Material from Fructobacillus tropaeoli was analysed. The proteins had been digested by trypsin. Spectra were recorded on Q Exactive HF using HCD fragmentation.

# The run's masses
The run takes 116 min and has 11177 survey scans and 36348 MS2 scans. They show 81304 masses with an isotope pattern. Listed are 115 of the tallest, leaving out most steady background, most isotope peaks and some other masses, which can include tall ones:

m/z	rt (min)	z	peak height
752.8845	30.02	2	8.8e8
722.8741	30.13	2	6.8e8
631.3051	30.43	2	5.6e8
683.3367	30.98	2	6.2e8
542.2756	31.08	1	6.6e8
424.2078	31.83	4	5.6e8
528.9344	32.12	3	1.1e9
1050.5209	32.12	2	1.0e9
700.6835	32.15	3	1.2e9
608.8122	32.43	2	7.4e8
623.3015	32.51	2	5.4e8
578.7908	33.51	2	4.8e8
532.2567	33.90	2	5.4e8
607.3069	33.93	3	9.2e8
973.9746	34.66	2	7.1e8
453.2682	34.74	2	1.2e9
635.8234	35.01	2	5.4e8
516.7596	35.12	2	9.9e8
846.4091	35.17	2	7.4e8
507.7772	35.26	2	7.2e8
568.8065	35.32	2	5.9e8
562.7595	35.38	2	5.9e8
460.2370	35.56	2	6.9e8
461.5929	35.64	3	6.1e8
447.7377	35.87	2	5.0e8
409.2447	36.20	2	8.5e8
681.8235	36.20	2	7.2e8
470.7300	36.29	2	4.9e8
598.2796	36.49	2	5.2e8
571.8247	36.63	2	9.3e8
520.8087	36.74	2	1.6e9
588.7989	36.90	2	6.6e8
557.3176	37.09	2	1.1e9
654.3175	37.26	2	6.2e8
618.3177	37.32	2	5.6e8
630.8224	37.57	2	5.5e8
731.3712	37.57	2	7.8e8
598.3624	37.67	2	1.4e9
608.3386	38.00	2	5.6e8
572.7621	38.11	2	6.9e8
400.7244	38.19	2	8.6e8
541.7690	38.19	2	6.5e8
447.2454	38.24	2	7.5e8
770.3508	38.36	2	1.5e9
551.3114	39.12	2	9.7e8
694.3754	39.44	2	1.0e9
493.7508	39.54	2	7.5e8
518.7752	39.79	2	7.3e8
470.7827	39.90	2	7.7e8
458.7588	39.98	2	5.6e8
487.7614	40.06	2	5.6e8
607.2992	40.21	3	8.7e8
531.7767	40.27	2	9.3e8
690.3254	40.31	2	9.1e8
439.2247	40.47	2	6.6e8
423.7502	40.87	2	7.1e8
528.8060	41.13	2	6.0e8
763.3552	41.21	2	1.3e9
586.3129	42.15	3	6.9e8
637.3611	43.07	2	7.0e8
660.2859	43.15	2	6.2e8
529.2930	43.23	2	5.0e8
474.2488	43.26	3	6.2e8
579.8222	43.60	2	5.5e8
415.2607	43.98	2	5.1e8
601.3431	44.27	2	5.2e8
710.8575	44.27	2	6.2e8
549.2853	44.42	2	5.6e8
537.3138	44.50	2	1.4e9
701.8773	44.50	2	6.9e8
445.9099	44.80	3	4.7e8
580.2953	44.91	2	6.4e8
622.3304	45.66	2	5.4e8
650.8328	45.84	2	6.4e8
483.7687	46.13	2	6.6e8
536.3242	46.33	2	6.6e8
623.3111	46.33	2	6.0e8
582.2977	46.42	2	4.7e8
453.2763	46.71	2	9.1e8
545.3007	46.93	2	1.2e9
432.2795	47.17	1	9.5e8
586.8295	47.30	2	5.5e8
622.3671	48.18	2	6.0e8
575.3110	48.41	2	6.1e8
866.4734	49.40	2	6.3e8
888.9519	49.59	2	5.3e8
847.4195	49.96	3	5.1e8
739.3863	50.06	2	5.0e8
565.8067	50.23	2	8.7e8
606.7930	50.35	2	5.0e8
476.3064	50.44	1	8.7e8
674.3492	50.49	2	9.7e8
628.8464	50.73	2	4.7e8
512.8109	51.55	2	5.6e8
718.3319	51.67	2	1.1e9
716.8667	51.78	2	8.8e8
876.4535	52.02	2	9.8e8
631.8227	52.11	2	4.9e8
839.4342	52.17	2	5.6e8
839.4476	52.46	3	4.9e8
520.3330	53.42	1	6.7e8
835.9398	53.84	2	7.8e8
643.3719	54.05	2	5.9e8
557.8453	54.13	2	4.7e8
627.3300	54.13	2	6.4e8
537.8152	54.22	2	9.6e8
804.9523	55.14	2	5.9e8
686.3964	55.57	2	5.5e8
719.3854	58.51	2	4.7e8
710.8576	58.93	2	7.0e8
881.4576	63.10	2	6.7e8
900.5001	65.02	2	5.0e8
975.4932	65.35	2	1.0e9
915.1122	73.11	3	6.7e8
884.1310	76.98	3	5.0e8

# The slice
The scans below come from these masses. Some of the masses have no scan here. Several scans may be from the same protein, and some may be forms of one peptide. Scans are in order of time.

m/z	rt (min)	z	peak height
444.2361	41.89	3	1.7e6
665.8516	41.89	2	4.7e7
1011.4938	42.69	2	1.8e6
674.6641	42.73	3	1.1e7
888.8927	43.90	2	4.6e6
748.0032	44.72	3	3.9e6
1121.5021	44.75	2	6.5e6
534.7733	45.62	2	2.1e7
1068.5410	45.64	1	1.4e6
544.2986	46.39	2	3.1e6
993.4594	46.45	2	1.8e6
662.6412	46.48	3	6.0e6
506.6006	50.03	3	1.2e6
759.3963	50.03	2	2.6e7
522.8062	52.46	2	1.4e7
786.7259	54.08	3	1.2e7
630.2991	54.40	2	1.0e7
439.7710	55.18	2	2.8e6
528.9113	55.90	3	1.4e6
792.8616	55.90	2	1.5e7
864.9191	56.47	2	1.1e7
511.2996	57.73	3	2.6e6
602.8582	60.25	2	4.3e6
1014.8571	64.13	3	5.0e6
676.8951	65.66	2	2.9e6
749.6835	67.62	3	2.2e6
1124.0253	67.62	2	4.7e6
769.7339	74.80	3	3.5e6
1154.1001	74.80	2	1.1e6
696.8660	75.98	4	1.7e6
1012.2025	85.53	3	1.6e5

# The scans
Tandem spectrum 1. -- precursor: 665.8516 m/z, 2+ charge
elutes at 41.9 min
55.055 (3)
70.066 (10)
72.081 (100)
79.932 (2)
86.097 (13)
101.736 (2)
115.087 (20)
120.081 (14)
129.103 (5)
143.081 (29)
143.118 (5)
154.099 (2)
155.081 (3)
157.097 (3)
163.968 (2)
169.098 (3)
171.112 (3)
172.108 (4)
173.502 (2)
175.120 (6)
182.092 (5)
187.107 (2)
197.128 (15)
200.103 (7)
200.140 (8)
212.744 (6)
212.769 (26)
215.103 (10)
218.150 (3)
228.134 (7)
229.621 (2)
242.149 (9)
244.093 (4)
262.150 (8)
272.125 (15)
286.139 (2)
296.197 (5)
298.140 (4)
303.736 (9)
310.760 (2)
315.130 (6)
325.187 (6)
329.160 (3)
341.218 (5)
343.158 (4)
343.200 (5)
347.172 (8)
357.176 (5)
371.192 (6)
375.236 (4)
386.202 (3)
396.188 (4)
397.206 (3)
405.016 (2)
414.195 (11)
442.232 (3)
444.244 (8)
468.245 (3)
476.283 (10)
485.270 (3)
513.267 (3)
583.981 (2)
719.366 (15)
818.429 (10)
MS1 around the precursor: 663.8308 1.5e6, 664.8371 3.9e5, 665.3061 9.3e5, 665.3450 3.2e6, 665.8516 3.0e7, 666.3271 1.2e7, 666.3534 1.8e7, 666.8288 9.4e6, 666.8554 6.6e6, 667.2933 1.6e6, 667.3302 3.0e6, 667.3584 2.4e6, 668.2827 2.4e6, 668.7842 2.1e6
Annotation: [(175.120, "y1 +R"), (262.150, "y2 +S"), (375.236, "y3 +L"), (476.283, "y4 +T"), (719.366, "y6 +NE"), (818.429, "y7 +V"), (143.081, "b2 +AA"), (242.149, "b3 +V"), (357.176, "b4 +D"), (414.195, "b5 +G"), (513.267, "b6 +V"), (396.188, "b5-H2O"), (115.087, "a2"), (386.202, "a5"), (485.270, "a6"), (129.103, "int(GV-CO)"), (143.118, "int(AV-CO)"), (157.097, "int(GV)"), (171.112, "int(AV)"), (187.107, "int(VD-CO)"), (215.103, "int(VD)"), (244.093, "int(NE)"), (272.125, "int(VDG)"), (286.139, "int(AVD)"), (343.158, "int(VNE)"), (371.192, "int(VDGV)"), (442.232, "int(VVNE)"), (72.081, "immonium V"), (86.097, "immonium L/I")]
Peptide call: AAVDGVVNETLSR, probability 99%
Source protein: DNA topoisomerase 4 subunit B (parE, A0ABN9YJ28)

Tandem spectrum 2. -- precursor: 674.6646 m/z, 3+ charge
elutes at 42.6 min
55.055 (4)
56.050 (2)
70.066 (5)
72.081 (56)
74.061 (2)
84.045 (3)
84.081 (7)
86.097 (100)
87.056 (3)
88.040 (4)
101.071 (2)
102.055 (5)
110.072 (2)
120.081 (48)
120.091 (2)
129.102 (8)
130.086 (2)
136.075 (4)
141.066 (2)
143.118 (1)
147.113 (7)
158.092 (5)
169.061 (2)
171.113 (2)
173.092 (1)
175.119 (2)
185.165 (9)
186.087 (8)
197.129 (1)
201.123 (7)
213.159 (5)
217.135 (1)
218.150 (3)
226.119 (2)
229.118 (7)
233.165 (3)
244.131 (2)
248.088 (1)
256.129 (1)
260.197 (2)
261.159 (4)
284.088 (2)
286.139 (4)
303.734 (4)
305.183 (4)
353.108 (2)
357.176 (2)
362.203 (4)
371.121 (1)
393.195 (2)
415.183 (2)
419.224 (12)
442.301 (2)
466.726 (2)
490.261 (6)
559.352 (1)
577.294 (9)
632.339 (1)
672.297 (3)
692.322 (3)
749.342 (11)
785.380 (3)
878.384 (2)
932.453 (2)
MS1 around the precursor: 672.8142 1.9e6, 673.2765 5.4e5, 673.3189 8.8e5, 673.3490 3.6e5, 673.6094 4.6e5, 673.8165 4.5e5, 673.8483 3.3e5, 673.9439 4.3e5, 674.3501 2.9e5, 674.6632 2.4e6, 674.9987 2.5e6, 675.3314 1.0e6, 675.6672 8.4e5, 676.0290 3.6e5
Annotation: [(147.113, "y1 +K"), (74.061, "y1++"), (218.150, "y2 +A"), (305.183, "y3 +S"), (362.203, "y4 +G"), (419.224, "y5 +G"), (490.261, "y6 +A"), (577.294, "y7 +S"), (692.322, "y8 +D"), (749.342, "y9 +G"), (878.384, "y10 +E"), (186.087, "b2 +NA"), (672.297, "b6"), (785.380, "b7 +L"), (393.195, "b7++"), (932.453, "b8 +F"), (466.726, "b8++"), (129.102, "y1-H2O"), (130.086, "y1-NH3"), (201.123, "y2-NH3"), (173.092, "y4-NH3++"), (169.061, "b2-NH3"), (284.088, "b3-NH3"), (87.056, "a1"), (158.092, "a2"), (185.165, "int(LV-CO)"), (213.159, "int(LV)"), (229.118, "int(VE)"), (233.165, "int(LF-CO)"), (244.131, "int(DK)"), (261.159, "int(LF)"), (286.139, "int(VEG)"), (357.176, "int(NEL)"), (72.081, "immonium V"), (84.045, "immonium E-H2O"), (84.081, "immonium K-NH3"), (86.097, "immonium L/I"), (88.040, "immonium D"), (102.055, "immonium E"), (120.081, "immonium F")]
Peptide call: NADKNELFLVEGDSAGGSAK, probability 99%
Source protein: DNA topoisomerase 4 subunit B (parE, A0ABN9YJ28)

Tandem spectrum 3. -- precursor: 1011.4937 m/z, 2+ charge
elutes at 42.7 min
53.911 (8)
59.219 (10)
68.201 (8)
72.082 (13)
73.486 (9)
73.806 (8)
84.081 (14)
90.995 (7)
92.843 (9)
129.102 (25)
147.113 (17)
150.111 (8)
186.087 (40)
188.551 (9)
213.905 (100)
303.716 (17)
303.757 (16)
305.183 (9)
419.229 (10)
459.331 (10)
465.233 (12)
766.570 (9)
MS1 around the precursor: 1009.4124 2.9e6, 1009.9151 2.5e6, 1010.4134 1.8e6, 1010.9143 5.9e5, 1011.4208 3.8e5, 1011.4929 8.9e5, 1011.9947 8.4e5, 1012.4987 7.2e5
Same neutral mass as scan 2, in a different charge state and at about the same time. Recurring here: scan 2's b2, y1, y3 and y5.
Annotation: [(147.113, "y1 +K"), (305.183, "y3 +SA"), (419.229, "y5 +GG"), (186.087, "b2 +NA"), (129.102, "y1-H2O"), (72.082, "immonium V"), (84.081, "immonium K-NH3")]
Peptide call: NADKNELFLVEGDSAGGSAK, probability 60%
Source protein: DNA topoisomerase 4 subunit B (parE, A0ABN9YJ28), if the peptide is right

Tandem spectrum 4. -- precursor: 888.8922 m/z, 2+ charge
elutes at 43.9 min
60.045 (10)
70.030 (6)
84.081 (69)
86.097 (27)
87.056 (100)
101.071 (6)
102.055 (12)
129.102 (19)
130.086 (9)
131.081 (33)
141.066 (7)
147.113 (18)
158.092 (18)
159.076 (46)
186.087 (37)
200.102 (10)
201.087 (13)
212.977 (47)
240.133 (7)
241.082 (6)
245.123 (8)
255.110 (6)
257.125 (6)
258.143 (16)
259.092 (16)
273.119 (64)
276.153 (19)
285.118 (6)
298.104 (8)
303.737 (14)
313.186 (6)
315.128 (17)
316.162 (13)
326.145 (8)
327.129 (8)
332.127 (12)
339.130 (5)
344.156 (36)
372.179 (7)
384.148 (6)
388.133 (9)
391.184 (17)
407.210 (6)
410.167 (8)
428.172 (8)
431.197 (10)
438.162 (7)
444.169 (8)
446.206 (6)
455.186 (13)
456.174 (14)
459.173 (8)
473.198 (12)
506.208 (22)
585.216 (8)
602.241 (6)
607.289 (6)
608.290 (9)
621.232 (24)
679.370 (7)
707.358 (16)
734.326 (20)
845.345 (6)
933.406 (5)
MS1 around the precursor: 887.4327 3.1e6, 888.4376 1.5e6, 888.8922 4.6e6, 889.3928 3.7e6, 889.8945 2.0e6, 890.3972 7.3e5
Annotation: [(147.113, "y1 +K"), (276.153, "y2 +E"), (391.184, "y3 +D"), (506.208, "y4 +D"), (621.232, "y5 +D"), (734.326, "y6 +L"), (933.406, "y8 +AQ"), (159.076, "b2 +SA"), (273.119, "b3 +N"), (344.156, "b4 +A"), (473.198, "b5 +E"), (602.241, "b6 +E"), (129.102, "y1-H2O"), (130.086, "y1-NH3"), (258.143, "y2-H2O"), (845.345, "y7-NH3"), (141.066, "b2-H2O"), (255.110, "b3-H2O"), (326.145, "b4-H2O"), (327.129, "b4-NH3"), (455.186, "b5-H2O"), (456.174, "b5-NH3"), (585.216, "b6-NH3"), (60.045, "a1"), (131.081, "a2"), (245.123, "a3"), (316.162, "a4"), (158.092, "int(AN-CO)"), (186.087, "int(AN)"), (200.102, "int(AQ)"), (201.087, "int(AE)"), (241.082, "int(EE-H2O)"), (257.125, "int(ANA)"), (259.092, "int(EE)"), (313.186, "int(IAQ)"), (315.128, "int(NAE)"), (372.179, "int(EEI)"), (388.133, "int(EEE)"), (444.169, "int(NAEE)"), (459.173, "int(AEEE)"), (84.081, "immonium K-NH3"), (86.097, "immonium L/I"), (87.056, "immonium N"), (101.071, "immonium Q"), (102.055, "immonium E")]
Peptide call: SANAEEEIAQLDDDEK, probability 99%
Source protein: Ribosome-binding ATPase YchF (ychF, A0A3F3H1Q0)

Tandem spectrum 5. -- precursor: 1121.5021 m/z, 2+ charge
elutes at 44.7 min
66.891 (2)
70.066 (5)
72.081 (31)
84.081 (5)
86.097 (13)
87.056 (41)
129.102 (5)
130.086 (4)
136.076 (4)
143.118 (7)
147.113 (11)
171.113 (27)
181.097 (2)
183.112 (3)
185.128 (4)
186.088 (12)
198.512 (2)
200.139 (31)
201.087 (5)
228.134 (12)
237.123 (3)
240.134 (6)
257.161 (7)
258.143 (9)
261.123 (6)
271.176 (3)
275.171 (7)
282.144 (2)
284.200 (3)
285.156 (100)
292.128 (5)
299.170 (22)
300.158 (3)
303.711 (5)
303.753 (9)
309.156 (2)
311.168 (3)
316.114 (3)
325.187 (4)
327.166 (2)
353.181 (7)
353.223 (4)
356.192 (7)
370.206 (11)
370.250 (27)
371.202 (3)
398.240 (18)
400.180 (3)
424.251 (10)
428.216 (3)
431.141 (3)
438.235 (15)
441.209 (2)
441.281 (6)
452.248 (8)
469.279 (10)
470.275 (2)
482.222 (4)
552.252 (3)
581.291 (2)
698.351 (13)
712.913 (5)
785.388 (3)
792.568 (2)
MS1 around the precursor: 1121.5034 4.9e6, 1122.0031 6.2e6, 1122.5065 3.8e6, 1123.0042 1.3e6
Annotation: [(147.113, "y1 +K"), (275.171, "y2 +Q"), (438.235, "y3 +Y"), (698.351, "y5 +PY"), (785.388, "y6 +S"), (171.113, "b2 +VA"), (285.156, "b3 +N"), (398.240, "b4 +I"), (469.279, "b5 +A"), (129.102, "y1-H2O"), (130.086, "y1-NH3"), (258.143, "y2-NH3"), (452.248, "b5-NH3"), (581.291, "b6-NH3"), (143.118, "a2"), (257.161, "a3"), (441.281, "a5"), (185.128, "int(IA)"), (186.088, "int(AN)"), (200.139, "int(NI-CO)"), (201.087, "int(AE)"), (228.134, "int(NI)"), (261.123, "int(PY)"), (292.128, "int(YQ)"), (299.170, "int(ANI)"), (316.114, "int(AED)"), (370.206, "int(ANIA)"), (400.180, "int(PTNS)"), (428.216, "int(NIAE)"), (431.141, "int(AEDD)"), (70.066, "immonium P"), (72.081, "immonium V"), (84.081, "immonium K-NH3"), (86.097, "immonium L/I"), (87.056, "immonium N"), (136.076, "immonium Y")]
Peptide call: VANIAEDDMADPTNSPYYQK, probability 90%
Source protein: Ribosome-binding ATPase YchF (ychF, A0A3F3H1Q0)

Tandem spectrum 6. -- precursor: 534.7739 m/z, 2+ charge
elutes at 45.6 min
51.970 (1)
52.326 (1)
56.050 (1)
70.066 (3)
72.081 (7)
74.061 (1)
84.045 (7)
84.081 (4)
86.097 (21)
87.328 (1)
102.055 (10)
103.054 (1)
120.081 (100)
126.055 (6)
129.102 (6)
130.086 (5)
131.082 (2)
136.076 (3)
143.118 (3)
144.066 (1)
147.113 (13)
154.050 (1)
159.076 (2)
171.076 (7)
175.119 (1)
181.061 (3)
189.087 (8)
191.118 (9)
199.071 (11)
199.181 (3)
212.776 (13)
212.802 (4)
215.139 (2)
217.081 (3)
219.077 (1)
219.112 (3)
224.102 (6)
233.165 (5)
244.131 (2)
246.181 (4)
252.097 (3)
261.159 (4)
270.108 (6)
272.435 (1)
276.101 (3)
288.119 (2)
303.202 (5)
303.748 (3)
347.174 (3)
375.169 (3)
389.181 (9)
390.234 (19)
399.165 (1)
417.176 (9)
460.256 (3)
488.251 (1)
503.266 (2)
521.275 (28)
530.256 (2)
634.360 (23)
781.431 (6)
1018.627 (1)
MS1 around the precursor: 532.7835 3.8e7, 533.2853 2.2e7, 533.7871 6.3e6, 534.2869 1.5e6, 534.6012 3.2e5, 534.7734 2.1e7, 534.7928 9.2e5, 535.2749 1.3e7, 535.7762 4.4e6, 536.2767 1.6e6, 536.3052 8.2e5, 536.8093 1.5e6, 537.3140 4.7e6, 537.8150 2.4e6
Annotation: [(147.113, "y1 +K"), (246.181, "y2 +V"), (303.202, "y3 +G"), (390.234, "y4 +S"), (521.275, "y5 +M"), (634.360, "y6 +L"), (781.431, "y7 +F"), (217.081, "b2 +ES"), (288.119, "b3 +A"), (129.102, "y1-H2O"), (130.086, "y1-NH3"), (503.266, "y5-H2O"), (199.071, "b2-H2O"), (270.108, "b3-H2O"), (417.176, "b4-H2O"), (530.256, "b5-H2O"), (102.055, "a1"), (189.087, "a2"), (131.082, "int(SA-CO)"), (159.076, "int(SA)"), (191.118, "int(AF-CO)"), (219.077, "int(MS)"), (219.112, "int(AF)"), (233.165, "int(FL-CO)"), (244.131, "int(SGV)"), (261.159, "int(FL)"), (276.101, "int(MSG)"), (375.169, "int(MSGV)"), (72.081, "immonium V"), (84.045, "immonium E-H2O"), (84.081, "immonium K-NH3"), (86.097, "immonium L/I"), (120.081, "immonium F")]
Peptide call: ESAFLMSGVK, probability 99%
Source protein: DNA topoisomerase 4 subunit B (parE, A0ABN9YJ28)

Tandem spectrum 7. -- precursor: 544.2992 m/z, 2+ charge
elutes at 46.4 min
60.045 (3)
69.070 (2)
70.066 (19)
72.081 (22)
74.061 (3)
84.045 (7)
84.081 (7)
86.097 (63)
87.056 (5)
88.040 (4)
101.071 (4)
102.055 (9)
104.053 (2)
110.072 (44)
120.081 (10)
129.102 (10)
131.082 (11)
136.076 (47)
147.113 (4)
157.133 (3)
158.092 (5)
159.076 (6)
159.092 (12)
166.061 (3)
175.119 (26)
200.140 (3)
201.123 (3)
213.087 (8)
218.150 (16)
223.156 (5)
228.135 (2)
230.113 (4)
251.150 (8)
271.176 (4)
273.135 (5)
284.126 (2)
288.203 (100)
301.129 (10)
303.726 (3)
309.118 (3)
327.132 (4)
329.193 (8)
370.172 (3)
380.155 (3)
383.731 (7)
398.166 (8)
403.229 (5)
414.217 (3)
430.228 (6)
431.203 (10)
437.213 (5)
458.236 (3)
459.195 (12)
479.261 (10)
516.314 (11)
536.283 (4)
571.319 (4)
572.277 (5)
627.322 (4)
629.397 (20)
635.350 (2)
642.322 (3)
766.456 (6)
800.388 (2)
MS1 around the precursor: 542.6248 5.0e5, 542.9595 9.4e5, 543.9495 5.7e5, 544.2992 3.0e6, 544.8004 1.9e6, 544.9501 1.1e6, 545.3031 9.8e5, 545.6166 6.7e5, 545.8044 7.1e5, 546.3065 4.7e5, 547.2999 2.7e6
Annotation: [(175.119, "y1 +R"), (288.203, "y2 +L"), (403.229, "y3 +D"), (516.314, "y4 +L"), (629.397, "y5 +L"), (766.456, "y6 +H"), (383.731, "y6++"), (159.076, "b2 +SA"), (459.195, "b4 +YH"), (572.277, "b5 +L"), (800.388, "b7 +LD"), (158.092, "y1-NH3"), (271.176, "y2-NH3"), (60.045, "a1"), (131.082, "a2"), (431.203, "a4"), (223.156, "int(HL-CO)"), (251.150, "int(HL)"), (273.135, "int(YH-CO)"), (301.129, "int(YH)"), (479.261, "int(HLLD)"), (86.097, "immonium L/I"), (88.040, "immonium D"), (110.072, "immonium H"), (136.076, "immonium Y")]
Peptide call: SAYHLLDLR, probability 99%
Source protein: Ribosome-binding ATPase YchF (ychF, A0A3F3H1Q0)

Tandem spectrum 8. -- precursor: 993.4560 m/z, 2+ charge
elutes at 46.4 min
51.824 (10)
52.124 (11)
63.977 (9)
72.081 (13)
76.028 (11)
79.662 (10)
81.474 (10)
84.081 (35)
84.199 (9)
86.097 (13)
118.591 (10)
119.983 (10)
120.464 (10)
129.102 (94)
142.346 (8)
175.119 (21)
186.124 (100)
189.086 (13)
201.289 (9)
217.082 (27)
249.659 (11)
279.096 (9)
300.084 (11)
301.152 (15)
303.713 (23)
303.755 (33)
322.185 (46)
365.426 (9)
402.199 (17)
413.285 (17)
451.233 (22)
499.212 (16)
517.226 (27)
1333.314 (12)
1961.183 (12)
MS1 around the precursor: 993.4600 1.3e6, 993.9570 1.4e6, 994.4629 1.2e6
Annotation: [(175.119, "y1 +R"), (322.185, "y2 +F"), (451.233, "y3 +E"), (217.082, "b2 +SE"), (402.199, "b4 +GK"), (517.226, "b5 +D"), (499.212, "b5-H2O"), (189.086, "a2"), (301.152, "int(GKD)"), (72.081, "immonium V"), (84.081, "immonium K-NH3"), (86.097, "immonium L/I")]
Peptide call: SEGKDYDVQDGDIIEFR, probability 90%
Source protein: Ribosome-binding ATPase YchF (ychF, A0A3F3H1Q0)

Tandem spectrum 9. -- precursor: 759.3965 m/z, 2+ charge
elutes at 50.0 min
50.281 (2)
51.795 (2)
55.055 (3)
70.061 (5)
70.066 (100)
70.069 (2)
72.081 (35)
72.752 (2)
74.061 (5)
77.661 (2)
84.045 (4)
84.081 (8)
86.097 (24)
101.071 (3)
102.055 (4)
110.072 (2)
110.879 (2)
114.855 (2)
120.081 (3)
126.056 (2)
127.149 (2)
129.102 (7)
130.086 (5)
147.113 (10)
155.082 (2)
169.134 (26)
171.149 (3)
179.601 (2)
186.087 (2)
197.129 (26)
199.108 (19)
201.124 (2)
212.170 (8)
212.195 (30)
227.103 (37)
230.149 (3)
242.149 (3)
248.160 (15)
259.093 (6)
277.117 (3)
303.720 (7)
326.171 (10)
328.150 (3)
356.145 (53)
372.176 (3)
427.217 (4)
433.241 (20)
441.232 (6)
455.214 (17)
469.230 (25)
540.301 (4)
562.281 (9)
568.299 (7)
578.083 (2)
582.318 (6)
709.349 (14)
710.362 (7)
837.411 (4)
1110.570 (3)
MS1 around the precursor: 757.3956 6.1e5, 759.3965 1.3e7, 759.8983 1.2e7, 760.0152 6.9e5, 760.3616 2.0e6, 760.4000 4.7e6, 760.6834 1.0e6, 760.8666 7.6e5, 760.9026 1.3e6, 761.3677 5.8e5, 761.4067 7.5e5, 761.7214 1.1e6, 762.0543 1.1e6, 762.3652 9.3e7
Annotation: [(147.113, "y1 +K"), (248.160, "y2 +T"), (433.241, "y4 +GQ"), (562.281, "y5 +E"), (709.349, "y6 +F"), (837.411, "y7 +Q"), (197.129, "b2 +VP"), (326.171, "b3 +E"), (455.214, "b4 +E"), (568.299, "b5 +I"), (129.102, "y1-H2O"), (130.086, "y1-NH3"), (230.149, "y2-H2O"), (169.134, "a2"), (427.217, "a4"), (540.301, "a5"), (186.087, "int(GQ)"), (199.108, "int(PE-CO)"), (227.103, "int(PE)"), (242.149, "int(LQ)"), (259.093, "int(EE)"), (277.117, "int(FE)"), (356.145, "int(PEE)"), (372.176, "int(EEI)"), (469.230, "int(PEEI)"), (70.066, "immonium P"), (72.081, "immonium V"), (74.061, "immonium T"), (84.045, "immonium E-H2O"), (84.081, "immonium K-NH3"), (86.097, "immonium L/I"), (101.071, "immonium Q"), (102.055, "immonium E"), (120.081, "immonium F")]
Peptide call: VPEEILQFEGQTK, probability 99%
Source protein: DNA topoisomerase 4 subunit B (parE, A0ABN9YJ28)

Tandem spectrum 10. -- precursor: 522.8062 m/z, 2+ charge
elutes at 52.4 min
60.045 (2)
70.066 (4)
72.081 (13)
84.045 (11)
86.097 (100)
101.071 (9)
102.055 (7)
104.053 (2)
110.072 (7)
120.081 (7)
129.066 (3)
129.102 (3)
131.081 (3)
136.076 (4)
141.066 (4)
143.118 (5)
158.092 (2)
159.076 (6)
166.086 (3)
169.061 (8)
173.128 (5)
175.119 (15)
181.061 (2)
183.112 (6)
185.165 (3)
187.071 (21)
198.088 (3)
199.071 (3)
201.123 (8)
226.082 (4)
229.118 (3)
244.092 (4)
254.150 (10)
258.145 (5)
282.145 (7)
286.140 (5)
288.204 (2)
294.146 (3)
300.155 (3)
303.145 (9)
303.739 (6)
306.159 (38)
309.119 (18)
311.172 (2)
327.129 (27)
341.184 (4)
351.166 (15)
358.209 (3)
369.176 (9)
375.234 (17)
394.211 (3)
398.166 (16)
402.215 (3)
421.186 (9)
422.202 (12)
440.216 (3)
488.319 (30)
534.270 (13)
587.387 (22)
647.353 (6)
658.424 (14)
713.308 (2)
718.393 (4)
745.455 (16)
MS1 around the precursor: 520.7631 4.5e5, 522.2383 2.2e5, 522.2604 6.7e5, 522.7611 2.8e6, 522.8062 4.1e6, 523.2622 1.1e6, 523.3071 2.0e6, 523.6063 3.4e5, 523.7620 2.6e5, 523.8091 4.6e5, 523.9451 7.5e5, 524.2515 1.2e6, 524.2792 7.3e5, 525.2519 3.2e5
Annotation: [(175.119, "y1 +R"), (288.204, "y2 +L"), (375.234, "y3 +S"), (488.319, "y4 +I"), (587.387, "y5 +V"), (658.424, "y6 +A"), (745.455, "y7 +S"), (187.071, "b2 +EG"), (300.155, "b3 +L"), (158.092, "y1-NH3"), (358.209, "y3-NH3"), (169.061, "b2-H2O"), (282.145, "b3-H2O"), (369.176, "b4-H2O"), (440.216, "b5-H2O"), (102.055, "a1"), (159.076, "a2"), (173.128, "int(LS-CO)"), (183.112, "int(LS-H2O)"), (201.123, "int(LS)"), (258.145, "int(GLS)"), (60.045, "immonium S"), (72.081, "immonium V"), (84.045, "immonium E-H2O"), (86.097, "immonium L/I")]
Peptide call: EGLSAVISLR, probability 99%
Source protein: DNA topoisomerase 4 subunit B (parE, A0ABN9YJ28)

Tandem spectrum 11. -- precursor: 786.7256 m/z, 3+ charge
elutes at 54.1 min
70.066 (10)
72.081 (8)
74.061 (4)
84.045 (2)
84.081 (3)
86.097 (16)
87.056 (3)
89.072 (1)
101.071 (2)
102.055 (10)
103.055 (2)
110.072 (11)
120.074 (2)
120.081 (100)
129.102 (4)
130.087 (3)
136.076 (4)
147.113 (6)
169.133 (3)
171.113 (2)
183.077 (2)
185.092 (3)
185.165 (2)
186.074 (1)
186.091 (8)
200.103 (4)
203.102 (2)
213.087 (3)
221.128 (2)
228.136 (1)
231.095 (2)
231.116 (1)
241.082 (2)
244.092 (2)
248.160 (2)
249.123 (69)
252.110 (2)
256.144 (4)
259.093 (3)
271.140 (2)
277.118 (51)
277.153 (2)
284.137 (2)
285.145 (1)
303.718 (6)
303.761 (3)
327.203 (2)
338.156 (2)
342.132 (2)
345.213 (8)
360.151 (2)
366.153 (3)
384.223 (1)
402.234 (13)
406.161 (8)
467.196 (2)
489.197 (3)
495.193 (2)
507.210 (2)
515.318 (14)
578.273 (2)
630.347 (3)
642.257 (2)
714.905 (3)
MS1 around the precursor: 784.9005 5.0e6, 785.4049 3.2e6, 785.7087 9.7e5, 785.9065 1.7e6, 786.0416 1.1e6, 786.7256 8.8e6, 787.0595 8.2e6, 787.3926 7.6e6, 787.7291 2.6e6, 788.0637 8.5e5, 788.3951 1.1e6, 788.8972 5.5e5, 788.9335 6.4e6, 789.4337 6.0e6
Annotation: [(147.113, "y1 +K"), (74.061, "y1++"), (248.160, "y2 +T"), (345.213, "y3 +P"), (402.234, "y4 +G"), (515.318, "y5 +L"), (630.347, "y6 +D"), (277.118, "b2 +FE"), (406.161, "b3 +E"), (507.210, "b4 +T"), (129.102, "y1-H2O"), (130.087, "y1-NH3"), (327.203, "y3-H2O"), (384.223, "y4-H2O"), (489.197, "b4-H2O"), (249.123, "a2"), (171.113, "int(LG)"), (241.082, "int(EE-H2O)"), (244.092, "int(EN)"), (252.110, "int(GGH)"), (259.093, "int(EE)"), (366.153, "int(NGGH)"), (70.066, "immonium P"), (72.081, "immonium V"), (84.045, "immonium E-H2O"), (84.081, "immonium K-NH3"), (86.097, "immonium L/I"), (87.056, "immonium N"), (102.055, "immonium E"), (110.072, "immonium H"), (120.081, "immonium F")]
Peptide call: FEETFENGGHPVGTLIDLGPTK, probability 90%
Source protein: DNA topoisomerase 4 subunit B (parE, A0ABN9YJ28)

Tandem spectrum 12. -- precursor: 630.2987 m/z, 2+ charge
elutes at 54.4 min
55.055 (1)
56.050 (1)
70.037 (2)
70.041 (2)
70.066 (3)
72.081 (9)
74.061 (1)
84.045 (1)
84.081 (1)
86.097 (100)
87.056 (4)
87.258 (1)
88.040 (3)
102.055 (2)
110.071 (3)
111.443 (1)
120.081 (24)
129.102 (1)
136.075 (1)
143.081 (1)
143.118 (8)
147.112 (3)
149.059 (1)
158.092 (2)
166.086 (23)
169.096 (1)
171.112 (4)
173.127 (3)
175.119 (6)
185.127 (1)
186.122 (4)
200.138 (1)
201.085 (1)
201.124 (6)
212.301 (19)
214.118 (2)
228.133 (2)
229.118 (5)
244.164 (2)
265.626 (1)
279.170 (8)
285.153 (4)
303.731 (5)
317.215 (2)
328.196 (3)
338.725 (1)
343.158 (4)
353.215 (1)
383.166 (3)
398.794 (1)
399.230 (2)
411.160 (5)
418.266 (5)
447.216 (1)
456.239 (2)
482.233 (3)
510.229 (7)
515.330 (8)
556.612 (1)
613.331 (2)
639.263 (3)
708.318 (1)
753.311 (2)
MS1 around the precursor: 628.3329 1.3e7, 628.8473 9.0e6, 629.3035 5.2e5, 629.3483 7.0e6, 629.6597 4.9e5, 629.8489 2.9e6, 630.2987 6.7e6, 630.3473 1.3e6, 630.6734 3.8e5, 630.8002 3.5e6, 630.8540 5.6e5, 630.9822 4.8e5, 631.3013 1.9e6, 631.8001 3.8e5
Annotation: [(166.086, "y1 +F"), (279.170, "y2 +L"), (411.160, "b4"), (510.229, "b5 +V"), (639.263, "b6 +E"), (753.311, "b7 +N"), (383.166, "a4"), (482.233, "a5"), (200.138, "int(NL-CO)"), (201.124, "int(VE-CO)"), (228.133, "int(NL)"), (229.118, "int(VE)"), (343.158, "int(VEN)"), (72.081, "immonium V"), (84.045, "immonium E-H2O"), (86.097, "immonium L/I"), (87.056, "immonium N"), (88.040, "immonium D"), (102.055, "immonium E"), (110.071, "immonium H"), (120.081, "immonium F")]
Peptide call: ASDHVENLDLF, probability 99%
Source protein: DNA topoisomerase 4 subunit B (parE, A0ABN9YJ28)

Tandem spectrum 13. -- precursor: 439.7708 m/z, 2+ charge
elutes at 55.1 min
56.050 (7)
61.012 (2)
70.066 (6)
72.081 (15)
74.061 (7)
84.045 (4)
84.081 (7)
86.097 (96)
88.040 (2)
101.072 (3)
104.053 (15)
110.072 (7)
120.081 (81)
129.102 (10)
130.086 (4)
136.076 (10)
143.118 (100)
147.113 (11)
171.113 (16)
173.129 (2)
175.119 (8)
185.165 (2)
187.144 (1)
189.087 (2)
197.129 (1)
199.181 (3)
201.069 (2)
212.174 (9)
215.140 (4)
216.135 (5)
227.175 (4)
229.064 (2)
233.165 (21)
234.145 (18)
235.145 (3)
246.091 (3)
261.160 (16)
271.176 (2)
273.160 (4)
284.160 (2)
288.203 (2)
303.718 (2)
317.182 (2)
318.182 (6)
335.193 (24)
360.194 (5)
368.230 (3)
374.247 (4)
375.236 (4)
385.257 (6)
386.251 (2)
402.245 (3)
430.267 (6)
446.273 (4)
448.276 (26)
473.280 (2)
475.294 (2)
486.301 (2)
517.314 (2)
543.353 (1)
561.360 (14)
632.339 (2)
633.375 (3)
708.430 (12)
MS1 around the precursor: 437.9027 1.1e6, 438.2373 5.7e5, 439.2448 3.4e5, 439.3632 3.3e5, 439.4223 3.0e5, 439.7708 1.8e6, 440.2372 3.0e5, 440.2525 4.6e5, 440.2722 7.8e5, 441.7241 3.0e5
Annotation: [(147.113, "y1 +K"), (234.145, "y2 +S"), (335.193, "y3 +T"), (448.276, "y4 +L"), (561.360, "y5 +L"), (708.430, "y6 +F"), (171.113, "b2 +GL"), (318.182, "b3 +F"), (129.102, "y1-H2O"), (130.086, "y1-NH3"), (216.135, "y2-H2O"), (317.182, "y3-H2O"), (430.267, "y4-H2O"), (543.353, "y5-H2O"), (143.118, "a2"), (187.144, "int(LT-CO)"), (189.087, "int(TS)"), (197.129, "int(LT-H2O)"), (199.181, "int(LL-CO)"), (215.140, "int(LT)"), (227.175, "int(LL)"), (233.165, "int(LF-CO)"), (261.160, "int(LF)"), (374.247, "int(LFL)"), (475.294, "int(FLLT)"), (74.061, "immonium T"), (84.081, "immonium K-NH3"), (86.097, "immonium L/I"), (120.081, "immonium F")]
Peptide call: GLFLLTSK, probability 99%
Source protein: Ribosome-binding ATPase YchF (ychF, A0A3F3H1Q0)

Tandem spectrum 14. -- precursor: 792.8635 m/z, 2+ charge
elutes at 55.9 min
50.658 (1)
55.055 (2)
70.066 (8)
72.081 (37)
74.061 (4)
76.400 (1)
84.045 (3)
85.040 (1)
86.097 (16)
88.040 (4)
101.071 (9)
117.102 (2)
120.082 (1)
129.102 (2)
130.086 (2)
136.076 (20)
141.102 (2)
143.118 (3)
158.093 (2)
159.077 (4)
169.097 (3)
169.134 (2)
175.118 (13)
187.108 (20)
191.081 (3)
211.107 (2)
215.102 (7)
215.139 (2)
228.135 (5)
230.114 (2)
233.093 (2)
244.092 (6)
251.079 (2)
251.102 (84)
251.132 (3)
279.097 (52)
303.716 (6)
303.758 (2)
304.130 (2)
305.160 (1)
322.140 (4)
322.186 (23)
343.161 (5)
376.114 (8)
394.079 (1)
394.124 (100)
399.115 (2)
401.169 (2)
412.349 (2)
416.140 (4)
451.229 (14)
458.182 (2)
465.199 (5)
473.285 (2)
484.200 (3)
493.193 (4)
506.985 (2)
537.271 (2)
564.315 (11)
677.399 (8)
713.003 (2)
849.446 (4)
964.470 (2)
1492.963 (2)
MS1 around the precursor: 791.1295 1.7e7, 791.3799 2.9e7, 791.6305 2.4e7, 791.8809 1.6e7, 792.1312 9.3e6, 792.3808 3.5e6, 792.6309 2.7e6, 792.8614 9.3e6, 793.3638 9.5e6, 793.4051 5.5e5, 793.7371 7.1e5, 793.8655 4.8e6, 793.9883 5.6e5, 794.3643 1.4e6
Relative to scan 8, the neutral mass is about 401.18 Da lighter. Shared peaks include that scan's y1, y2 and y3.
Annotation: [(175.118, "y1 +R"), (322.186, "y2 +F"), (451.229, "y3 +E"), (564.315, "y4 +I"), (677.399, "y5 +I"), (849.446, "y7 +GD"), (964.470, "y8 +D"), (279.097, "b2 +DY"), (394.124, "b3 +D"), (493.193, "b4 +V"), (158.093, "y1-NH3"), (305.160, "y2-NH3"), (376.114, "b3-H2O"), (88.040, "a1"), (251.102, "a2"), (465.199, "a4"), (187.108, "int(DV-CO)"), (215.102, "int(DV)"), (228.135, "int(VQ)"), (244.092, "int(QD)"), (343.161, "int(DVQ)"), (401.169, "int(DGDI)"), (416.140, "int(QDGD)"), (72.081, "immonium V"), (84.045, "immonium E-H2O"), (86.097, "immonium L/I"), (101.071, "immonium Q"), (120.082, "immonium F"), (136.076, "immonium Y")]
Peptide call: DYDVQDGDIIEFR, probability 99%
Source protein: Ribosome-binding ATPase YchF (ychF, A0A3F3H1Q0)

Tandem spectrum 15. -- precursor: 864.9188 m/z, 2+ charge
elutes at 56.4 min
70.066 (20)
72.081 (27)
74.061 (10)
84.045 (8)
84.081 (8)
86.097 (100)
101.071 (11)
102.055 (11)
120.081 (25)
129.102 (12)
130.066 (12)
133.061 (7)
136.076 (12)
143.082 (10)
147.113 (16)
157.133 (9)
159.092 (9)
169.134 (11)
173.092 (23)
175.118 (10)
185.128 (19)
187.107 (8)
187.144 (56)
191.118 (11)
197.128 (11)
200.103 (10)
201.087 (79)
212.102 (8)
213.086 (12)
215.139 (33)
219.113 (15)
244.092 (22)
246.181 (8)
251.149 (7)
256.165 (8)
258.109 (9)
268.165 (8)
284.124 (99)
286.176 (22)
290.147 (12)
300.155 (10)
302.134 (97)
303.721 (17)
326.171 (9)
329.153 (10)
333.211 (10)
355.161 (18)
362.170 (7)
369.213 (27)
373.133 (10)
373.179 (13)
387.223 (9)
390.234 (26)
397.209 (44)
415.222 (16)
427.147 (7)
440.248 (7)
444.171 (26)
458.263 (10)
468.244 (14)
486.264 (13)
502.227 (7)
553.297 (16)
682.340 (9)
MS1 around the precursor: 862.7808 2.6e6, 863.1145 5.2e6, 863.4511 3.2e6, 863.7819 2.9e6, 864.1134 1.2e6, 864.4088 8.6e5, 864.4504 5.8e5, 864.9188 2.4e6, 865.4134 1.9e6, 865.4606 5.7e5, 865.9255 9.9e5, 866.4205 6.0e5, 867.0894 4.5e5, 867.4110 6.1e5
Annotation: [(147.113, "y1 +K"), (246.181, "y2 +V"), (333.211, "y3 +S"), (390.234, "y4 +G"), (553.297, "y5 +Y"), (682.340, "y6 +E"), (201.087, "b2 +AE"), (302.134, "b3 +T"), (415.222, "b4 +I"), (129.102, "y1-H2O"), (284.124, "b3-H2O"), (397.209, "b4-H2O"), (468.244, "b5-H2O"), (173.092, "a2"), (387.223, "a4"), (157.133, "int(IA-CO)"), (185.128, "int(IA)"), (187.107, "int(SV)"), (187.144, "int(TI-CO)"), (191.118, "int(AF-CO)"), (197.128, "int(TI-H2O)"), (215.139, "int(TI)"), (219.113, "int(AF)"), (268.165, "int(TIA-H2O)"), (286.176, "int(TIA)"), (290.147, "int(AFA)"), (300.155, "int(ADL)"), (72.081, "immonium V"), (74.061, "immonium T"), (84.045, "immonium E-H2O"), (84.081, "immonium K-NH3"), (86.097, "immonium L/I"), (102.055, "immonium E"), (120.081, "immonium F"), (136.076, "immonium Y")]
Peptide call: AETIAFADLDEYGSVK, probability 99%
Source protein: Ribosome-binding ATPase YchF (ychF, A0A3F3H1Q0)

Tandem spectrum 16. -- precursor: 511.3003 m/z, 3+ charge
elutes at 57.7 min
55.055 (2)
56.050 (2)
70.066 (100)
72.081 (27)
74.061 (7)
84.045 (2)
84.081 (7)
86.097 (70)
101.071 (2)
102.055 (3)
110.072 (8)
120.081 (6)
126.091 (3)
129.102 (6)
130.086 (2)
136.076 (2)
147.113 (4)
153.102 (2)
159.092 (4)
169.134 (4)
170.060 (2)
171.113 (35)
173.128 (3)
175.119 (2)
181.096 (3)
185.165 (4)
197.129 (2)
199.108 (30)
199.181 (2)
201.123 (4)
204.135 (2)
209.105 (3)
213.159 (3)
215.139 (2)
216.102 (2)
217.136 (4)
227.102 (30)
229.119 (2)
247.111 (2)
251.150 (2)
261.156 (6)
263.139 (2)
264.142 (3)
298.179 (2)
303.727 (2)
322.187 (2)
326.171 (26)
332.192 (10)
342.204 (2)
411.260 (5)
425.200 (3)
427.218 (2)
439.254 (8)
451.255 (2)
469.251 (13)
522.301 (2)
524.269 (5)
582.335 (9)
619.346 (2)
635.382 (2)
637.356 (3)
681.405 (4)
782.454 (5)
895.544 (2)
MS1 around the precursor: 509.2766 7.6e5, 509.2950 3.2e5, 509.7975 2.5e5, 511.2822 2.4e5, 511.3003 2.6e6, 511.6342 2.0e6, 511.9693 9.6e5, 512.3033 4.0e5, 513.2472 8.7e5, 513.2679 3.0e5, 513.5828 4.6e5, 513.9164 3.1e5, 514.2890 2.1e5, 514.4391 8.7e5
Annotation: [(147.113, "y1 +K"), (74.061, "y1++"), (204.135, "y2 +G"), (261.156, "y3 +G"), (332.192, "y4 +A"), (469.251, "y5 +H"), (582.335, "y6 +L"), (681.405, "y7 +V"), (782.454, "y8 +T"), (895.544, "y9 +L"), (199.108, "b2 +PT"), (425.200, "b4 +PE"), (524.269, "b5 +V"), (637.356, "b6 +I"), (129.102, "y1-H2O"), (130.086, "y1-NH3"), (181.096, "b2-H2O"), (619.346, "b6-H2O"), (171.113, "a2"), (173.128, "int(TV-CO)"), (185.165, "int(VI-CO)"), (197.129, "int(LT-H2O)"), (201.123, "int(TV)"), (209.105, "int(HA)"), (213.159, "int(VI)"), (215.139, "int(LT)"), (227.102, "int(PE)"), (229.119, "int(EV)"), (251.150, "int(LH)"), (322.187, "int(LHA)"), (326.171, "int(PEV)"), (342.204, "int(EVI)"), (427.218, "int(TPEV)"), (439.254, "int(PEVI)"), (70.066, "immonium P"), (72.081, "immonium V"), (84.045, "immonium E-H2O"), (84.081, "immonium K-NH3"), (86.097, "immonium L/I"), (102.055, "immonium E"), (110.072, "immonium H")]
Peptide call: PTPEVILTVLHAGGK, probability 99%
Source protein: DNA topoisomerase 4 subunit B (parE, A0ABN9YJ28)

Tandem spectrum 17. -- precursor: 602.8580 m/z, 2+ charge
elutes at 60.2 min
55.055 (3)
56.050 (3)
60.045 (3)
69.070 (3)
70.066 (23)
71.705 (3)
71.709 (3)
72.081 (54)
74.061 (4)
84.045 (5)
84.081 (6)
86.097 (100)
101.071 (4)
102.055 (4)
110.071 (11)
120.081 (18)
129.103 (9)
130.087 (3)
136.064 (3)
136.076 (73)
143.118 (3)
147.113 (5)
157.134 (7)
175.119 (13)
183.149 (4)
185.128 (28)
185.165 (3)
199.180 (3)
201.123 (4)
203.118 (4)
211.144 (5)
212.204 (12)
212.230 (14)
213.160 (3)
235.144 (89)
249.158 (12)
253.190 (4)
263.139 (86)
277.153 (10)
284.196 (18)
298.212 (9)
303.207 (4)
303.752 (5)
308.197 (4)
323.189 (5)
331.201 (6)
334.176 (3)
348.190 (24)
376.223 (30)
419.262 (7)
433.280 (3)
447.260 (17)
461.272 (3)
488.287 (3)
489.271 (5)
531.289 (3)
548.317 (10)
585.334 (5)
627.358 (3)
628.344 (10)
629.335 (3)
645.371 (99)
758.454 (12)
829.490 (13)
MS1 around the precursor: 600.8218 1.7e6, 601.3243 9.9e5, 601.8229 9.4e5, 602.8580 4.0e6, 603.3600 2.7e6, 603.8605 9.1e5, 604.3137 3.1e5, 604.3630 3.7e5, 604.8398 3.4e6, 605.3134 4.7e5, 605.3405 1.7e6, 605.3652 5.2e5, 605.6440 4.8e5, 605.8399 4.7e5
Annotation: [(175.119, "y1 +R"), (548.317, "y4 +PLY"), (645.371, "y5 +P"), (323.189, "y5++"), (758.454, "y6 +L"), (829.490, "y7 +A"), (263.139, "b2 +VY"), (376.223, "b3 +I"), (447.260, "b4 +A"), (531.289, "y4-NH3"), (628.344, "y5-NH3"), (235.144, "a2"), (419.262, "a4"), (157.134, "int(IA-CO)"), (183.149, "int(LP-CO)"), (185.128, "int(IA)"), (211.144, "int(LP)"), (249.158, "int(YI-CO)"), (277.153, "int(YI)"), (298.212, "int(IAL)"), (308.197, "int(LPP)"), (348.190, "int(YIA)"), (461.272, "int(YIAL)"), (70.066, "immonium P"), (72.081, "immonium V"), (86.097, "immonium L/I"), (136.076, "immonium Y")]
Peptide call: VYIALPPLYR, probability 99%
Source protein: DNA topoisomerase 4 subunit B (parE, A0ABN9YJ28)

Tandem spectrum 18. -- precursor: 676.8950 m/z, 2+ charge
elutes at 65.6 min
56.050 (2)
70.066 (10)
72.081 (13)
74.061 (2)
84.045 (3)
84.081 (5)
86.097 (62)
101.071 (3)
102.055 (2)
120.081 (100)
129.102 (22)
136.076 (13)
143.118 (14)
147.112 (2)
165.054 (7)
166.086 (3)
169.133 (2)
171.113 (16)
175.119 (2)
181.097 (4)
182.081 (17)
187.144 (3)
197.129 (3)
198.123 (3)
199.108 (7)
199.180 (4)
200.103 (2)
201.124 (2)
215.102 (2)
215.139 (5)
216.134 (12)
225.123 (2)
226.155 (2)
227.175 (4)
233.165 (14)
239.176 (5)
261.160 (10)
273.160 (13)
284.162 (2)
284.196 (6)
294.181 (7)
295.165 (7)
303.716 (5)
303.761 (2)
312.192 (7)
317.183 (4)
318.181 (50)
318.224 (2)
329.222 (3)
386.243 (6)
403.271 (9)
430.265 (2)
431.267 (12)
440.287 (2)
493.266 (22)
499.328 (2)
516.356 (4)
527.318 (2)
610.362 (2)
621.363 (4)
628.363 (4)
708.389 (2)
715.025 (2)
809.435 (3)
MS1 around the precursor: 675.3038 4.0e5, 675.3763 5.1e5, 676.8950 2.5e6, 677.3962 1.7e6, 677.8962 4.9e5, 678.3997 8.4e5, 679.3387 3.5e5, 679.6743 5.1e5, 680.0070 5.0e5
Relative to scan 13, the neutral mass is about 474.25 Da heavier. Shared peaks include that scan's b2 and b3. Moved by the same mass: scan 13's y1 to 621.363 (y5 here), y2 to 708.389 (y6 here), y3 to 809.435 (y7 here).
Annotation: [(182.081, "y1 +Y"), (295.165, "y2 +L"), (493.266, "y4 +PT"), (621.363, "y5 +K"), (708.389, "y6 +S"), (809.435, "y7 +T"), (171.113, "b2 +GL"), (318.181, "b3 +F"), (431.267, "b4 +L"), (143.118, "a2"), (403.271, "a4"), (181.097, "int(PT-H2O)"), (187.144, "int(LT-CO)"), (197.129, "int(LT-H2O)"), (198.123, "int(SK-H2O)"), (199.108, "int(PT)"), (199.180, "int(LL-CO)"), (215.139, "int(LT)"), (216.134, "int(SK)"), (226.155, "int(KP)"), (227.175, "int(LL)"), (233.165, "int(LF-CO)"), (261.160, "int(LF)"), (294.181, "int(PTL-H2O)"), (312.192, "int(PTL)"), (317.183, "int(TSK)"), (430.265, "int(LTSK)"), (440.287, "int(KPTL)"), (70.066, "immonium P"), (74.061, "immonium T"), (84.081, "immonium K-NH3"), (86.097, "immonium L/I"), (120.081, "immonium F"), (136.076, "immonium Y")]
Peptide call: GLFLLTSKPTLY, probability 99%
Source protein: Ribosome-binding ATPase YchF (ychF, A0A3F3H1Q0)

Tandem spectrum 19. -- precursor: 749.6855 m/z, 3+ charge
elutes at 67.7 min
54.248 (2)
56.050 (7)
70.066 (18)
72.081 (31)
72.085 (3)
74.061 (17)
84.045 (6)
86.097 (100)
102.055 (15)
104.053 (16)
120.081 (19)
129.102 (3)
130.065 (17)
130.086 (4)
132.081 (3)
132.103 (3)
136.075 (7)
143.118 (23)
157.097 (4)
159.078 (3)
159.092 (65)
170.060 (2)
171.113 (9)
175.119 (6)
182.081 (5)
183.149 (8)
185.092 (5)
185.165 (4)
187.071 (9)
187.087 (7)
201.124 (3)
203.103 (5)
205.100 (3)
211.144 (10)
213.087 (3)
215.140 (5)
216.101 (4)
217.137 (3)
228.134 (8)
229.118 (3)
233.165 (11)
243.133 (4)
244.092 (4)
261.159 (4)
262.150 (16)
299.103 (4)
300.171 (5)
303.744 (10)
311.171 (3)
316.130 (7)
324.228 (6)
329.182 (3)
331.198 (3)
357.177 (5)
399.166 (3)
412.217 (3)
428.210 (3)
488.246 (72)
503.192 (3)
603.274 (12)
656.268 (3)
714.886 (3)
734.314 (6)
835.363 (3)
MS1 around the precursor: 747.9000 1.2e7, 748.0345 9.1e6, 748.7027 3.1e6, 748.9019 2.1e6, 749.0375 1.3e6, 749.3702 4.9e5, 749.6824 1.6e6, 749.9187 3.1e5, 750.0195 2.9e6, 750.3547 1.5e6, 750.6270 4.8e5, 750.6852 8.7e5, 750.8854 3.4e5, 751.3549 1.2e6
Annotation: [(175.119, "y1 +R"), (262.150, "y2 +S"), (488.246, "y4 +PE"), (603.274, "y5 +D"), (734.314, "y6 +M"), (835.363, "y7 +T"), (171.113, "b2 +GL"), (228.134, "b3 +G"), (357.177, "b4 +E"), (656.268, "b7-NH3"), (143.118, "a2"), (329.182, "a4"), (159.078, "int(GE-CO)"), (183.149, "int(PL-CO)"), (185.092, "int(DP-CO)"), (187.071, "int(GE)"), (203.103, "int(TT)"), (211.144, "int(PL)"), (213.087, "int(DP)"), (300.171, "int(LW)"), (316.130, "int(WE)"), (324.228, "int(PLL)"), (70.066, "immonium P"), (74.061, "immonium T"), (84.045, "immonium E-H2O"), (86.097, "immonium L/I"), (102.055, "immonium E"), (104.053, "immonium M"), (159.092, "immonium W")]
Peptide call: GLGEMNAPLLWETTMDPESR, probability 90%
Source protein: DNA topoisomerase 4 subunit B (parE, A0ABN9YJ28)

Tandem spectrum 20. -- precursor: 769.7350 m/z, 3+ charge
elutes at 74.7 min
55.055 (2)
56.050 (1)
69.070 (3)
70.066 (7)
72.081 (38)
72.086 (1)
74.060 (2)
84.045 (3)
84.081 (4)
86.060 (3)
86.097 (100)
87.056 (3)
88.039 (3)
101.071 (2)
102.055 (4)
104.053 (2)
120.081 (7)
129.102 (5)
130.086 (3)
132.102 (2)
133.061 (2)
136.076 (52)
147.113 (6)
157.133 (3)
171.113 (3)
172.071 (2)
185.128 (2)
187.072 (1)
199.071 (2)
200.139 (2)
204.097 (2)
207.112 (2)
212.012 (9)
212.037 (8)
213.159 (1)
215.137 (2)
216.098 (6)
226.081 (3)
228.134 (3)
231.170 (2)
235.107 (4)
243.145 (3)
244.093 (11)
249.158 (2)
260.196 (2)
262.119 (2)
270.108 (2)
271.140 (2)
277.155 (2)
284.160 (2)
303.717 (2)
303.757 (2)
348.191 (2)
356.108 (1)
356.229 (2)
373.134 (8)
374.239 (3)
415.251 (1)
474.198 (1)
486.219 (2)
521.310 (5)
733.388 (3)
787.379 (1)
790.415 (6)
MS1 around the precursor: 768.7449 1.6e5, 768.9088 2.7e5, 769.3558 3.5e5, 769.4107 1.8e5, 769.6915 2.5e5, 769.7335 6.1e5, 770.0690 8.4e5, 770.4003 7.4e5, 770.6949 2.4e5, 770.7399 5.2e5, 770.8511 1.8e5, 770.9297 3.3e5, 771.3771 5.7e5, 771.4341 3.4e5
Annotation: [(147.113, "y1 +K"), (74.060, "y1++"), (260.196, "y2 +I"), (374.239, "y3 +N"), (521.310, "y4 +F"), (733.388, "y6 +PD"), (790.415, "y7 +G"), (244.093, "b2 +NE"), (373.134, "b3 +E"), (486.219, "b4 +L"), (787.379, "b7 +STL"), (129.102, "y1-H2O"), (130.086, "y1-NH3"), (356.229, "y3-H2O"), (226.081, "b2-H2O"), (356.108, "b3-NH3"), (87.056, "a1"), (216.098, "a2"), (157.133, "int(AI-CO)"), (171.113, "int(IG)"), (172.071, "int(GGG)"), (185.128, "int(AI)"), (200.139, "int(NI-CO)"), (207.112, "int(YA-CO)"), (215.137, "int(TL)"), (228.134, "int(NI)"), (235.107, "int(YA)"), (249.158, "int(IY-CO)"), (262.119, "int(FN)"), (270.108, "int(GPD)"), (271.140, "int(GGGV)"), (277.155, "int(IY)"), (348.191, "int(IYA)"), (474.198, "int(PDFN)"), (70.066, "immonium P"), (72.081, "immonium V"), (84.045, "immonium E-H2O"), (84.081, "immonium K-NH3"), (86.097, "immonium L/I"), (88.039, "immonium D"), (102.055, "immonium E"), (120.081, "immonium F"), (136.076, "immonium Y")]
Peptide call: NEELSTLIYAIGGGVGPDFNIK, probability 90%
Source protein: DNA topoisomerase 4 subunit B (parE, A0ABN9YJ28)

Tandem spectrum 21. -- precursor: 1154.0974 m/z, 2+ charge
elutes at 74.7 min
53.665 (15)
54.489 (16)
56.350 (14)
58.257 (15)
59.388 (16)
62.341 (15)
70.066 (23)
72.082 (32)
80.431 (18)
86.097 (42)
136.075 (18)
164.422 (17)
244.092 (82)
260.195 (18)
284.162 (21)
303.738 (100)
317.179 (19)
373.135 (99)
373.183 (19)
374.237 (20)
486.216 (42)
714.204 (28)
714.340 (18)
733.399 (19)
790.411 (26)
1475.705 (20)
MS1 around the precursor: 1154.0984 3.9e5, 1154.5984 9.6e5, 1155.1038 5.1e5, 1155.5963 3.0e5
The same neutral mass as scan 20, in a different charge state and at about the same time. Recurring here: scan 20's b2, b3, b4, y2, y3 and y7.
Annotation: [(260.195, "y2 +IK"), (374.237, "y3 +N"), (790.411, "y7"), (244.092, "b2 +NE"), (373.135, "b3 +E"), (486.216, "b4 +L"), (70.066, "immonium P"), (72.082, "immonium V"), (86.097, "immonium L/I"), (136.075, "immonium Y")]
Peptide call: NEELSTLIYAIGGGVGPDFNIK, probability 90%
Source protein: DNA topoisomerase 4 subunit B (parE, A0ABN9YJ28)

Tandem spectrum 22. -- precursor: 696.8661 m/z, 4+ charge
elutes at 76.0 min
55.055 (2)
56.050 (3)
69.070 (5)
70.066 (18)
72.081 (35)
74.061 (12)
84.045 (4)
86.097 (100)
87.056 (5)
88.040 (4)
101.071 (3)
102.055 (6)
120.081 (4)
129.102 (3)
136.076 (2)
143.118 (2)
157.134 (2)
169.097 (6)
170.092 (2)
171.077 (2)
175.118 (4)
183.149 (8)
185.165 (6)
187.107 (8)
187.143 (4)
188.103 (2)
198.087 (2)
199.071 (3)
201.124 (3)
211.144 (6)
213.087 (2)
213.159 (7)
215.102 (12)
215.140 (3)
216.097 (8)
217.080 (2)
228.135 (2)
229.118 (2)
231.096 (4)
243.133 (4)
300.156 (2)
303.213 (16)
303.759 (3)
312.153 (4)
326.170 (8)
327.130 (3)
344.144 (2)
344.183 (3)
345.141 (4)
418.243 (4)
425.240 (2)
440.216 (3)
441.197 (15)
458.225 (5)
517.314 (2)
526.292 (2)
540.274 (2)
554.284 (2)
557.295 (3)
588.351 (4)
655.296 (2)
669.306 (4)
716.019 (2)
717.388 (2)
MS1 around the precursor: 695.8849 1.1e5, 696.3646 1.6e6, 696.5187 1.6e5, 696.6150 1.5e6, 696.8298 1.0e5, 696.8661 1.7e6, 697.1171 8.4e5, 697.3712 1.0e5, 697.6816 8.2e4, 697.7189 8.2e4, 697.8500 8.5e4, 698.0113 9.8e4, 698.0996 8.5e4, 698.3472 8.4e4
Annotation: [(175.118, "y1 +R"), (303.213, "y2 +K"), (418.243, "y3 +D"), (517.314, "y4 +V"), (588.351, "y5 +A"), (717.388, "y6 +E"), (215.102, "b2 +VD"), (312.153, "b3 +P"), (425.240, "b4 +L"), (540.274, "b5 +D"), (655.296, "b6 +D"), (187.107, "a2"), (183.149, "int(PL-CO)"), (185.165, "int(LV-CO)"), (187.143, "int(TI-CO)"), (188.103, "int(NT-CO)"), (198.087, "int(NT-H2O)"), (199.071, "int(DT-H2O)"), (201.124, "int(LD-CO)"), (211.144, "int(PL)"), (213.087, "int(DP)"), (213.159, "int(LV)"), (215.140, "int(TI)"), (216.097, "int(NT)"), (217.080, "int(DT)"), (228.135, "int(IN)"), (229.118, "int(LD)"), (231.096, "int(TE)"), (243.133, "int(EL)"), (300.156, "int(LAD)"), (326.170, "int(DPL)"), (327.130, "int(NTE-H2O)"), (344.144, "int(LDD)"), (344.183, "int(TEL)"), (345.141, "int(NTE)"), (441.197, "int(DPLD)"), (458.225, "int(INTE)"), (554.284, "int(PLDDI)"), (669.306, "int(PLDDID)"), (70.066, "immonium P"), (72.081, "immonium V"), (74.061, "immonium T"), (84.045, "immonium E-H2O"), (86.097, "immonium L/I"), (87.056, "immonium N"), (88.040, "immonium D"), (102.055, "immonium E")]
Peptide call: VDPLDDIDTINTELVLADLEAVDKR isolated at M+2, probability 90%
Source protein: Ribosome-binding ATPase YchF (ychF, A0A3F3H1Q0)

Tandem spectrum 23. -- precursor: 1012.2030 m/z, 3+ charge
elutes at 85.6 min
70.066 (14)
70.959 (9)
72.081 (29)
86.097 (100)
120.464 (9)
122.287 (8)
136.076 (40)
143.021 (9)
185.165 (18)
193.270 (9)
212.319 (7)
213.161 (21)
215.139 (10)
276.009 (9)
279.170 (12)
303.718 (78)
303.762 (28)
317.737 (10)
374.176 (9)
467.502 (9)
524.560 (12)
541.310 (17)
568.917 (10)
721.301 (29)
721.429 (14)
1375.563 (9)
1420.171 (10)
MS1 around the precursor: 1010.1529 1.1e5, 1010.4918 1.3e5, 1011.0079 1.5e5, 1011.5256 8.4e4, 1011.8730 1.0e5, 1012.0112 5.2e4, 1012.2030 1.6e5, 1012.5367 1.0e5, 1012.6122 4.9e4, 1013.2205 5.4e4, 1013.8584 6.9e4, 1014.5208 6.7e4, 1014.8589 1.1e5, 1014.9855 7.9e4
Annotation: none
Peptide call: unassigned

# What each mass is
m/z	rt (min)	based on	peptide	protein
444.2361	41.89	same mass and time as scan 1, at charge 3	AAVDGVVNETLSR	parE
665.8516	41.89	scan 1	AAVDGVVNETLSR	parE
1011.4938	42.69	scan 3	NADKNELFLVEGDSAGGSAK (uncertain)	parE, if the peptide is right
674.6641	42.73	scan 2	NADKNELFLVEGDSAGGSAK	parE
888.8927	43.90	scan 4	SANAEEEIAQLDDDEK	ychF
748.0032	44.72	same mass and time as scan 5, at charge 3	VANIAEDDMADPTNSPYYQK	ychF
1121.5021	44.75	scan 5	VANIAEDDMADPTNSPYYQK	ychF
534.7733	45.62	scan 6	ESAFLMSGVK	parE
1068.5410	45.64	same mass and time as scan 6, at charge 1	ESAFLMSGVK	parE
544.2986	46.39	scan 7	SAYHLLDLR	ychF
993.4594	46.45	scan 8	SEGKDYDVQDGDIIEFR	ychF
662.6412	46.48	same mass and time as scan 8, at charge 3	SEGKDYDVQDGDIIEFR	ychF
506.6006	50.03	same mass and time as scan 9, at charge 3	VPEEILQFEGQTK	parE
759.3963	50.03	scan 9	VPEEILQFEGQTK	parE
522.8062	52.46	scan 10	EGLSAVISLR	parE
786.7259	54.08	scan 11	FEETFENGGHPVGTLIDLGPTK	parE
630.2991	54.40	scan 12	ASDHVENLDLF	parE
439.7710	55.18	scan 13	GLFLLTSK	ychF
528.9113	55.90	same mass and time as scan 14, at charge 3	DYDVQDGDIIEFR	ychF
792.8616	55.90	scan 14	DYDVQDGDIIEFR	ychF
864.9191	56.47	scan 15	AETIAFADLDEYGSVK	ychF
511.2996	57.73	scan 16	PTPEVILTVLHAGGK	parE
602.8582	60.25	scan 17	VYIALPPLYR	parE
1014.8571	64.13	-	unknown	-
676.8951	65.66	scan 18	GLFLLTSKPTLY	ychF
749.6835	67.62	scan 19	GLGEMNAPLLWETTMDPESR	parE
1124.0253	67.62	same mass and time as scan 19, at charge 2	GLGEMNAPLLWETTMDPESR	parE
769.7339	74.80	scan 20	NEELSTLIYAIGGGVGPDFNIK	parE
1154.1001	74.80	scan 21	NEELSTLIYAIGGGVGPDFNIK	parE
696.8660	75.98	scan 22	VDPLDDIDTINTELVLADLEAVDKR isolated at M+2	ychF
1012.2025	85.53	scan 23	unknown	-

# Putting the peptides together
- Scans 1, 2, 6, 9, 10, 11, 12, 16, 17, 19, 20 and 21: 11 peptides of DNA topoisomerase 4 subunit B (parE, A0ABN9YJ28). These scans cover residues 89-103, 141-162, 194-203, 319-341, 351-363, 420-439, 470-491, 532-541, 577-596 and 695-705 of its 705 residues. Scan 3 may belong here too.
- Scans 4, 5, 7, 8, 13, 14, 15, 18 and 22: 9 peptides of Ribosome-binding ATPase YchF (ychF, A0A3F3H1Q0). These scans cover residues 119-143, 193-224, 240-255, 275-283, 322-337 and 347-363 of its 366 residues.